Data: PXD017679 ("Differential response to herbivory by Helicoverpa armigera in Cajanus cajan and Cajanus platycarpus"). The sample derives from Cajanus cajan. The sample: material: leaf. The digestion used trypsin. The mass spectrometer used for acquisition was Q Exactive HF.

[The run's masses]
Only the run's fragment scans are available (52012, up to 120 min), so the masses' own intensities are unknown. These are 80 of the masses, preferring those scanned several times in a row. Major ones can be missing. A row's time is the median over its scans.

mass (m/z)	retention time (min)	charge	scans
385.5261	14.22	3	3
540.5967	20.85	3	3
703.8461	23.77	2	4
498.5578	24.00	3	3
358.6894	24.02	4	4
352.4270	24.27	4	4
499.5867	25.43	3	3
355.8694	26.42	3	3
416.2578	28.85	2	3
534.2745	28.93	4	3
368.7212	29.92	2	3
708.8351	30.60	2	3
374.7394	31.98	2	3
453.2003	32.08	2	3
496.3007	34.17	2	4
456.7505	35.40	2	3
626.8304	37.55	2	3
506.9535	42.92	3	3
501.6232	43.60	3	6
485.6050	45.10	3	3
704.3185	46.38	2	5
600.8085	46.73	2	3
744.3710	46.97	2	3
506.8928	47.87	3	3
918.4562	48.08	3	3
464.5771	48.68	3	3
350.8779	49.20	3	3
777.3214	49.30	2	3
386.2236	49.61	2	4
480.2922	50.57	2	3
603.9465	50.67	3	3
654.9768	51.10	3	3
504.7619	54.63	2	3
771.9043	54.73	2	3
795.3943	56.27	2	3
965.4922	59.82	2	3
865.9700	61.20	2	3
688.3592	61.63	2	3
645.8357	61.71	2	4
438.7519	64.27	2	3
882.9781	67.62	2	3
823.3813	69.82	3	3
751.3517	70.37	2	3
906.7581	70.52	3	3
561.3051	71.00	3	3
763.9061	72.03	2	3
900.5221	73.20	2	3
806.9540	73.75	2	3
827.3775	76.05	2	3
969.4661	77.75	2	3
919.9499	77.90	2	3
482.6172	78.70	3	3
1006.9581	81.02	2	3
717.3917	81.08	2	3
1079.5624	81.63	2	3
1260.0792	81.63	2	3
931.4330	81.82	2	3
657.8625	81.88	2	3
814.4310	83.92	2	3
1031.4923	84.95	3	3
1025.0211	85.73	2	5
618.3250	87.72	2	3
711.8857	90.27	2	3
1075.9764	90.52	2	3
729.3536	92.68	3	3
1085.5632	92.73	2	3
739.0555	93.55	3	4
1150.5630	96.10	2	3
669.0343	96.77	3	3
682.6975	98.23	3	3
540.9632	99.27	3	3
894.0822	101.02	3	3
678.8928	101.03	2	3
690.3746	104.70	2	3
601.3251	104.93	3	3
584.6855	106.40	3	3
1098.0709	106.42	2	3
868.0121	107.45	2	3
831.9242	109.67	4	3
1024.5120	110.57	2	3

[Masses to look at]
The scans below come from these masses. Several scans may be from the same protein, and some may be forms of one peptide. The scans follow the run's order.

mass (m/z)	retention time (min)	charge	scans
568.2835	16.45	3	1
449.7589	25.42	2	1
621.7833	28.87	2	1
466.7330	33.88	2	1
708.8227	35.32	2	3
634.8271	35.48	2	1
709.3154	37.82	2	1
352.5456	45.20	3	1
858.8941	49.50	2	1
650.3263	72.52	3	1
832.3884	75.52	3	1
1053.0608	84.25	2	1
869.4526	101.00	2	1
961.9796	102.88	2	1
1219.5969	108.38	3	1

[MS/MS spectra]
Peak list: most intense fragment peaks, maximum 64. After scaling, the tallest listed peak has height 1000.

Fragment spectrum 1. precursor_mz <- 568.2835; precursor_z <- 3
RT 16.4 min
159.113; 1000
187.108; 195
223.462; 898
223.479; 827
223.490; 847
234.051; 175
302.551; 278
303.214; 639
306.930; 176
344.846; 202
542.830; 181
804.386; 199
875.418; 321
Match: SVQAANKEAEEQDKR, 90%
From: Uncharacterized protein (KK1_000982, A0A151SJ30)
Fragment matches: 303.214 -> y2; 804.386 -> y6; 875.418 -> y7; 187.108 -> b2; 159.113 -> a2

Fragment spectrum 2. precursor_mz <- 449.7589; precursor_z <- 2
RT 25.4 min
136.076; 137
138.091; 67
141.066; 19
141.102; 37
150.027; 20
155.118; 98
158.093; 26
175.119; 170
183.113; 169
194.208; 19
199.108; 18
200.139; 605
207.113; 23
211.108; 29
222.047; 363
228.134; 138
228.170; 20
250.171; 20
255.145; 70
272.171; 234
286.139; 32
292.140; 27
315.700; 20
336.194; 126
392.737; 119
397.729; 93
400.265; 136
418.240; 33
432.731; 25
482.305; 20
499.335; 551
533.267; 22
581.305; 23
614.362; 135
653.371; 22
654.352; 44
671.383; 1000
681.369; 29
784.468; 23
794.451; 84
Match: NLGDVKPR, 99%
From: WD repeat-containing protein alr3466 family (KK1_034717, A0A151RMQ0)
Fragment matches: 175.119 -> y1; 272.171 -> y2; 400.265 -> y3; 499.335 -> y4; 250.171 -> y4^2; 614.362 -> y5; 671.383 -> y6; 336.194 -> y6^2; 784.468 -> y7; 392.737 -> y7^2; 228.134 -> b2; 158.093 -> y1-NH3; 255.145 -> y2-NH3; 482.305 -> y4-NH3; 653.371 -> y6-H2O; 654.352 -> y6-NH3; 211.108 -> b2-NH3; 200.139 -> a2; 228.170 -> internal-VK; 286.139 -> internal-LGD

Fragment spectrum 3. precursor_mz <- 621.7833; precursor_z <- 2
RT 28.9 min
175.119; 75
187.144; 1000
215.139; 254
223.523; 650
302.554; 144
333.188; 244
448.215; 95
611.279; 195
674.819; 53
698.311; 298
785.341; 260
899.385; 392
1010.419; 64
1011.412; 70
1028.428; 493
Match: TLENSSYDASR, 99%
From: WD repeat-containing protein alr3466 family (KK1_034717, A0A151RMQ0)
Fragment matches: 175.119 -> y1; 333.188 -> y3; 448.215 -> y4; 611.279 -> y5; 698.311 -> y6; 785.341 -> y7; 899.385 -> y8; 1028.428 -> y9; 215.139 -> b2; 1010.419 -> y9-H2O; 187.144 -> a2

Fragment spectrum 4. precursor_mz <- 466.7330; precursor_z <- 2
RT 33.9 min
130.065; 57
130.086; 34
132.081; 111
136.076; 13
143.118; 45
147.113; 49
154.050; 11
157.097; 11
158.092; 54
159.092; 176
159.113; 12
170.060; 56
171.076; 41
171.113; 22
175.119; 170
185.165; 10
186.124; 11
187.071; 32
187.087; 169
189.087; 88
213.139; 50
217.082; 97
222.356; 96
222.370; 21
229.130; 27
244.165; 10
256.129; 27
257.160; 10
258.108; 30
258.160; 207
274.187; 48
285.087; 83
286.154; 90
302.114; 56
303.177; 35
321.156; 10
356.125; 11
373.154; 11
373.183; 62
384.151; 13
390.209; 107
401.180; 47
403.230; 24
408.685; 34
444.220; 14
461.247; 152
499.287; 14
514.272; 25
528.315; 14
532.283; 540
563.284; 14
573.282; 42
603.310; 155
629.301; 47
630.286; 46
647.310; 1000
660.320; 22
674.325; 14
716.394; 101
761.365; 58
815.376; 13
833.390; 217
Match: VWDAASGAR, 99%
From: WD repeat-containing protein alr3466 family (KK1_034717, A0A151RMQ0)
Fragment matches: 175.119 -> y1; 303.177 -> y3; 390.209 -> y4; 461.247 -> y5; 532.283 -> y6; 647.310 -> y7; 833.390 -> y8; 286.154 -> b2; 401.180 -> b3; 630.286 -> b6; 158.092 -> y1-NH3; 229.130 -> y2-NH3; 444.220 -> y5-NH3; 514.272 -> y6-H2O; 629.301 -> y7-H2O; 815.376 -> y8-H2O; 408.685 -> y8-NH3^2; 258.160 -> a2; 373.183 -> a3; 187.071 -> internal-DA; 258.108 -> internal-DAA; 302.114 -> internal-WD; 373.154 -> internal-WDA; 159.092 -> imm W

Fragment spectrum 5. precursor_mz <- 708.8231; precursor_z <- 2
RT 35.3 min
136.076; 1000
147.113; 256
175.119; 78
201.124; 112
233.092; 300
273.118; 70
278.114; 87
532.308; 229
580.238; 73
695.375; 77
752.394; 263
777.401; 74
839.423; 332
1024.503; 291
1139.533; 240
Match: YNDGQSGYSNAIK, 99%
From: Acidic endochitinase (KK1_041077, A0A151R509)
Fragment matches: 147.113 -> y1; 532.308 -> y5; 695.375 -> y6; 752.394 -> y7; 839.423 -> y8; 1024.503 -> y10; 1139.533 -> y11; 278.114 -> b2; 273.118 -> internal-GQS; 136.076 -> imm Y

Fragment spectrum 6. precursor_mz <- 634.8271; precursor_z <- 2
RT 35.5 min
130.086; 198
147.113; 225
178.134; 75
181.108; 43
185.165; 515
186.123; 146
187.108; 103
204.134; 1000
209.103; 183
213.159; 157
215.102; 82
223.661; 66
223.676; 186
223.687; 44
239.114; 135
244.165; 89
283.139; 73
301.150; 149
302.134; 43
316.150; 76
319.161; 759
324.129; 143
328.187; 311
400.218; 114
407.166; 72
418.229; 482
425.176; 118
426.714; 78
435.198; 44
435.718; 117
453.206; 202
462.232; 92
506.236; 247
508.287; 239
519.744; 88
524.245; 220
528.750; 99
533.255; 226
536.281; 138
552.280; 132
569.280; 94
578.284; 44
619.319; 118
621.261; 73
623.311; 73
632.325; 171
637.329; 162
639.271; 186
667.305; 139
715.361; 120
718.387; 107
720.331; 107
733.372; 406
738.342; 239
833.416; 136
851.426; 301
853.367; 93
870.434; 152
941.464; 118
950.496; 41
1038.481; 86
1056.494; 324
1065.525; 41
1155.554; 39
Match: unknown

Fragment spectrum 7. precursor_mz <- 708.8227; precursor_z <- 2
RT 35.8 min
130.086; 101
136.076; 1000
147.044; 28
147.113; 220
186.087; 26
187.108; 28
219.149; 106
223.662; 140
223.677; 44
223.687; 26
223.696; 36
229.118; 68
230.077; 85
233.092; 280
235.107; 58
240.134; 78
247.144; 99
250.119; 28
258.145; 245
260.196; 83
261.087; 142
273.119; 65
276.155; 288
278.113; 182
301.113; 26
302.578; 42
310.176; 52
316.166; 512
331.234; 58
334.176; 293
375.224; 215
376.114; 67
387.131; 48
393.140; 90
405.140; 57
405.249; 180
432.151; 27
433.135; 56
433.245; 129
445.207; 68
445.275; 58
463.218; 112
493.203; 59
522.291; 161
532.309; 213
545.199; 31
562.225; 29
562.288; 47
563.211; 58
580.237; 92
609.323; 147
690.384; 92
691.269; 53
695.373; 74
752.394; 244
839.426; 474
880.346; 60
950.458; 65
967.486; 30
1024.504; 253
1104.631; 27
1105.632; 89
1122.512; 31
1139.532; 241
The same precursor as scan 5. Shared peaks include scan 5's b2, y1, y5, y6, y7, y8, y10 and y11.
Match: YNDGQSGYSNAIK, 99%
From: Acidic endochitinase (KK1_041077, A0A151R509)
Fragment matches: 147.113 -> y1; 260.196 -> y2; 331.234 -> y3; 445.275 -> y4; 532.309 -> y5; 695.373 -> y6; 752.394 -> y7; 839.426 -> y8; 967.486 -> y9; 1024.504 -> y10; 1139.532 -> y11; 278.113 -> b2; 393.140 -> b3; 130.086 -> y1-NH3; 950.458 -> y9-NH3; 1122.512 -> y11-NH3; 261.087 -> b2-NH3; 376.114 -> b3-NH3; 432.151 -> b4-H2O; 433.135 -> b4-NH3; 250.119 -> a2; 186.087 -> internal-GQ; 230.077 -> internal-ND; 273.119 -> internal-GQS; 301.113 -> internal-DGQ; 136.076 -> imm Y

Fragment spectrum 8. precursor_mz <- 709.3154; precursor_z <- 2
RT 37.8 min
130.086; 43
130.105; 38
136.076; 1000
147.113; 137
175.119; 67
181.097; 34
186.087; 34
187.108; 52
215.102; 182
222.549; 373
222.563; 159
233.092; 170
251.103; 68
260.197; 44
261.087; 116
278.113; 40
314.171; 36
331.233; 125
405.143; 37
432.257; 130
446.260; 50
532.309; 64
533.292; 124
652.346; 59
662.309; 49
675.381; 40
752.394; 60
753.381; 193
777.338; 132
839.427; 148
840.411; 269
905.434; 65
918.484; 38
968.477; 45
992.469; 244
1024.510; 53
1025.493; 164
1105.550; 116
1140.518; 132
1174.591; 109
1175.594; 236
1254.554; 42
Relative to scan 5, the neutral mass is about 0.98 Da heavier. The peaks in common include scan 5's b2 and y1. Shifted by that mass: scan 5's y5 to 533.292, y7 to 753.381, y8 to 840.411, y10 to 1025.493, y11 to 1140.518.
Match: YNDGQSGYSN[Deamidated]AIK, 95%
From: Acidic endochitinase (KK1_041077, A0A151R509)
Fragment matches: 147.113 -> y1; 260.197 -> y2; 331.233 -> y3; 446.260 -> y4; 533.292 -> y5; 753.381 -> y7; 840.411 -> y8; 968.477 -> y9; 1025.493 -> y10; 1140.518 -> y11; 1254.554 -> y12; 278.113 -> b2; 130.086 -> y1-NH3; 261.087 -> b2-NH3; 186.087 -> internal-GQ; 233.092 -> internal-YS-H2O; 251.103 -> internal-YS; 136.076 -> imm Y

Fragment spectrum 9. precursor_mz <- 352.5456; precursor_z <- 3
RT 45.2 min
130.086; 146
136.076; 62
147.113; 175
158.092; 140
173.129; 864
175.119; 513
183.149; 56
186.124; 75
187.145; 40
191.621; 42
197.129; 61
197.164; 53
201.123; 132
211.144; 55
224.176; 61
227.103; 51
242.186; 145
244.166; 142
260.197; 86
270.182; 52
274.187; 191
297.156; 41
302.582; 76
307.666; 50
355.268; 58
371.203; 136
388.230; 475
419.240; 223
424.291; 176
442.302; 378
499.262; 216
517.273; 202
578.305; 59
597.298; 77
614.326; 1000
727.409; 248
Match: SLKLPENVR, 99%
From: WD repeat-containing protein alr3466 family (KK1_034717, A0A151RMQ0)
Fragment matches: 175.119 -> y1; 274.187 -> y2; 388.230 -> y3; 517.273 -> y4; 614.326 -> y5; 307.666 -> y5^2; 727.409 -> y6; 201.123 -> b2; 442.302 -> b4; 270.182 -> b5^2; 158.092 -> y1-NH3; 371.203 -> y3-NH3; 499.262 -> y4-H2O; 597.298 -> y5-NH3; 424.291 -> b4-H2O; 173.129 -> a2; 183.149 -> internal-LP-CO; 211.144 -> internal-LP; 227.103 -> internal-PE; 242.186 -> internal-LK; 355.268 -> internal-LKL

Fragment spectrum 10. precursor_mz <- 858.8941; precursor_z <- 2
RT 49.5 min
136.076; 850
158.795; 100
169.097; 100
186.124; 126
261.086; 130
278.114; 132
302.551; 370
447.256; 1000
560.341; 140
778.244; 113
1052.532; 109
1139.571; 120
Match: YNDGQSGYSNAIK[Carbamidomethyl]GSV, 35%
From: Acidic endochitinase (KK1_041077, A0A151R509), if the peptide is right
Fragment matches: 447.256 -> y4; 560.341 -> y5; 1052.532 -> y10; 1139.571 -> y11; 278.114 -> b2; 261.086 -> b2-NH3; 136.076 -> imm Y

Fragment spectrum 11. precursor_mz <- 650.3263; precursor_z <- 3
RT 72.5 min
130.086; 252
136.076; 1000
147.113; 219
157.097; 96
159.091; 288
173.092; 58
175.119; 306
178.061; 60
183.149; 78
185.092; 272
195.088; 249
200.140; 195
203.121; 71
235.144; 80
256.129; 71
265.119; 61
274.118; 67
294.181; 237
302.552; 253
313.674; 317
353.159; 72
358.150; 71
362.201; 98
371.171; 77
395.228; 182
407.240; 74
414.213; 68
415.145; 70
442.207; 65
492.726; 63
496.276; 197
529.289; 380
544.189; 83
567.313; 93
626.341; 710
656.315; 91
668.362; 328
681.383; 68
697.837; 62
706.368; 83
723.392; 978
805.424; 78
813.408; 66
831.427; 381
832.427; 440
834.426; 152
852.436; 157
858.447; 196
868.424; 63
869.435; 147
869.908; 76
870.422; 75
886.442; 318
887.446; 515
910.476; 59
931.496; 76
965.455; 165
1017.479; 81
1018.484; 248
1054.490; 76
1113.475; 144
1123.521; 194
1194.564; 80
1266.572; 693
Match: IPSWAKPDSN[Deamidated]EPPPWAR, 95%
From: Uncharacterized protein (KK1_000982, A0A151SJ30)
Fragment matches: 175.119 -> y1; 529.289 -> y4; 626.341 -> y5; 313.674 -> y5^2; 723.392 -> y6; 362.201 -> y6^2; 852.436 -> y7; 1054.490 -> y9; 1266.572 -> y11; 697.837 -> y12^2; 869.908 -> y15^2; 706.368 -> y6-NH3; 834.426 -> y7-H2O; 183.149 -> a2; 353.159 -> internal-PSW-H2O; 371.171 -> internal-PSW; 415.145 -> internal-PDSN[Deamidated]; 442.207 -> internal-PSWA; 544.189 -> internal-PDSN[Deamidated]E; 159.091 -> imm W

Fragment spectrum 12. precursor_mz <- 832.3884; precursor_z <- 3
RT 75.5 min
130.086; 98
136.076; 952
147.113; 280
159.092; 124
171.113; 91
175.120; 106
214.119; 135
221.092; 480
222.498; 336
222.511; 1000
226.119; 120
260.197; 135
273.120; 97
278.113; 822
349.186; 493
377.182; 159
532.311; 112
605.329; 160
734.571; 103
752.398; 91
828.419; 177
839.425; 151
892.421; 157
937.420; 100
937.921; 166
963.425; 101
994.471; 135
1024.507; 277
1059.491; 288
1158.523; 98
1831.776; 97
Match: YGGVMIWDRYNDGQSGYSNAIK via the M+1 peak, 90%
From: Acidic endochitinase (KK1_041077, A0A151R509)
Fragment matches: 147.113 -> y1; 260.197 -> y2; 532.311 -> y5; 752.398 -> y7; 839.425 -> y8; 1024.507 -> y10; 937.420 -> y16^2; 1059.491 -> y18^2; 221.092 -> b2; 278.113 -> b3; 377.182 -> b4; 130.086 -> y1-NH3; 349.186 -> a4; 214.119 -> internal-GGV; 273.120 -> internal-GQS; 136.076 -> imm Y; 159.092 -> imm W; 937.921 -> y16^2+i

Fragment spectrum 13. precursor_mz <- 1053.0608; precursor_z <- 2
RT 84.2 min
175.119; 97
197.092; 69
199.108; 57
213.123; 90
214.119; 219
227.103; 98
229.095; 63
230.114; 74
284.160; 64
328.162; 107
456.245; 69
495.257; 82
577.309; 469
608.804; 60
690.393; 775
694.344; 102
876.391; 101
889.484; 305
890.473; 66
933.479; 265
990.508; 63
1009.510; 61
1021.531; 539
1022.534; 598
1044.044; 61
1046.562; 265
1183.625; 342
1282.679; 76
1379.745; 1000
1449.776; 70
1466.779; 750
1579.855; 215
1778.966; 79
Match: none found

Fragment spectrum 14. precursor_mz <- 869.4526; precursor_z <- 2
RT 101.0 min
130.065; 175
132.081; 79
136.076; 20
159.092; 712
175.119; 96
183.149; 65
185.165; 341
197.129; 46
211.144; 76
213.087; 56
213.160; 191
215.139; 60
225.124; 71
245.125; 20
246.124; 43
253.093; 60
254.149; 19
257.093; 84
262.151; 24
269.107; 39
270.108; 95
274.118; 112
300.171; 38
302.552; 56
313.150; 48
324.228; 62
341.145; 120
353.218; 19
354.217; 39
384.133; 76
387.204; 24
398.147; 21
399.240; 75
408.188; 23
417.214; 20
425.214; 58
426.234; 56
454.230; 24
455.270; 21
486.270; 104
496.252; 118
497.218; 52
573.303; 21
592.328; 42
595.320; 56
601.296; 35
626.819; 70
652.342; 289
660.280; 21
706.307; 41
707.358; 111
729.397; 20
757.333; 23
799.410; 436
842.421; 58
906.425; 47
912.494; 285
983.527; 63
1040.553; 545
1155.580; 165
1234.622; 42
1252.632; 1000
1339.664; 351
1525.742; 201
Match: VIWSPDGALFGVAYSR, 99%
From: WD repeat-containing protein alr3466 family (KK1_034717, A0A151RMQ0)
Fragment matches: 175.119 -> y1; 262.151 -> y2; 425.214 -> y3; 496.252 -> y4; 595.320 -> y5; 652.342 -> y6; 799.410 -> y7; 912.494 -> y8; 983.527 -> y9; 1040.553 -> y10; 1155.580 -> y11; 1252.632 -> y12; 626.819 -> y12^2; 1339.664 -> y13; 1525.742 -> y14; 213.160 -> b2; 399.240 -> b3; 486.270 -> b4; 245.125 -> y2-NH3; 408.188 -> y3-NH3; 1234.622 -> y12-H2O; 185.165 -> a2; 213.087 -> internal-PD; 246.124 -> internal-WS-CO; 270.108 -> internal-PDG; 274.118 -> internal-WS; 300.171 -> internal-IW; 341.145 -> internal-PDGA; 387.204 -> internal-IWS; 454.230 -> internal-PDGAL; 601.296 -> internal-PDGALF; 136.076 -> imm Y; 159.092 -> imm W

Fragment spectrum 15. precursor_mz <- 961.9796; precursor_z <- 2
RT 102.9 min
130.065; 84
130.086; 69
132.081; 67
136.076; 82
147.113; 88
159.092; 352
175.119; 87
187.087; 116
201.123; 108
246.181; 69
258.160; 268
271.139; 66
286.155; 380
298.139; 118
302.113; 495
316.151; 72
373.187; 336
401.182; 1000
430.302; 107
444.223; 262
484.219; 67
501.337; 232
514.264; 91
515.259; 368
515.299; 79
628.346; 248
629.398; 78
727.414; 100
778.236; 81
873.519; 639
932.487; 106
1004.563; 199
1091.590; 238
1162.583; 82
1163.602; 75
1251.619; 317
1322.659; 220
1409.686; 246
Match: VWDLSAC[Carbamidomethyl]SMPFQAALVK, 99%
From: WD repeat-containing protein alr3466 family (KK1_034717, A0A151RMQ0)
Fragment matches: 147.113 -> y1; 246.181 -> y2; 430.302 -> y4; 501.337 -> y5; 629.398 -> y6; 873.519 -> y8; 1004.563 -> y9; 1091.590 -> y10; 1251.619 -> y11; 1322.659 -> y12; 1409.686 -> y13; 286.155 -> b2; 401.182 -> b3; 514.264 -> b4; 130.086 -> y1-NH3; 258.160 -> a2; 373.187 -> a3; 201.123 -> internal-LS; 271.139 -> internal-QAA; 298.139 -> internal-DLS-H2O; 302.113 -> internal-WD; 316.151 -> internal-DLS; 444.223 -> internal-PFQA; 515.259 -> internal-PFQAA; 628.346 -> internal-PFQAAL; 159.092 -> imm W

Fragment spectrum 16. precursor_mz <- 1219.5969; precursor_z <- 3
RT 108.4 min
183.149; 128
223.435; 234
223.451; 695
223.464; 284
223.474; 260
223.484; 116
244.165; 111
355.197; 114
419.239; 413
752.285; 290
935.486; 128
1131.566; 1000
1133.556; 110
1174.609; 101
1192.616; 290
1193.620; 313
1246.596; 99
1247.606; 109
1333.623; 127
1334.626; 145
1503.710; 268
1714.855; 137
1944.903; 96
Match: unassigned

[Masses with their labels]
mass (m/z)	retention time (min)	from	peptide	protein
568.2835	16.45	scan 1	SVQAANKEAEEQDKR	Uncharacterized protein (A0A151SJ30)
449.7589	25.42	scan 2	NLGDVKPR	WD repeat-containing protein alr3466 family (A0A151RMQ0)
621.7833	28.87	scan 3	TLENSSYDASR	WD repeat-containing protein alr3466 family (A0A151RMQ0)
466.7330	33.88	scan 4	VWDAASGAR	WD repeat-containing protein alr3466 family (A0A151RMQ0)
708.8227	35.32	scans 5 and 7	YNDGQSGYSNAIK	Acidic endochitinase (A0A151R509)
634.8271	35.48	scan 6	unknown	-
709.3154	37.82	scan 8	YNDGQSGYSN[Deamidated]AIK	Acidic endochitinase (A0A151R509)
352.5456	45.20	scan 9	SLKLPENVR	WD repeat-containing protein alr3466 family (A0A151RMQ0)
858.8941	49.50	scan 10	YNDGQSGYSNAIK[Carbamidomethyl]GSV (only a guess)	Acidic endochitinase (A0A151R509), if the peptide is right
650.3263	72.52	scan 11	IPSWAKPDSN[Deamidated]EPPPWAR	Uncharacterized protein (A0A151SJ30)
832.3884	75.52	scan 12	YGGVMIWDRYNDGQSGYSNAIK via the M+1 peak	Acidic endochitinase (A0A151R509)
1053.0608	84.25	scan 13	unknown	-
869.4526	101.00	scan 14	VIWSPDGALFGVAYSR	WD repeat-containing protein alr3466 family (A0A151RMQ0)
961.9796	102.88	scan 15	VWDLSAC[Carbamidomethyl]SMPFQAALVK	WD repeat-containing protein alr3466 family (A0A151RMQ0)
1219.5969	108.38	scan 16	unknown	-

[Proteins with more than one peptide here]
- Scans 1 and 11: 2 peptides of Uncharacterized protein (KK1_000982, A0A151SJ30). These scans cover residues 65-81 and 157-171 of its 175 residues.
- Scans 2, 3, 4, 9, 14 and 15: 6 peptides of WD repeat-containing protein alr3466 family (KK1_034717, A0A151RMQ0). These scans cover residues 416-432, 441-456, 508-516, 697-707, 751-758 and 783-791 of its 1152 residues.
- Scans 5, 7, 8 and 12: 2 peptides of Acidic endochitinase (KK1_041077, A0A151R509). These scans cover residues 235-256 of its 259 residues. Scan 10 may belong here too.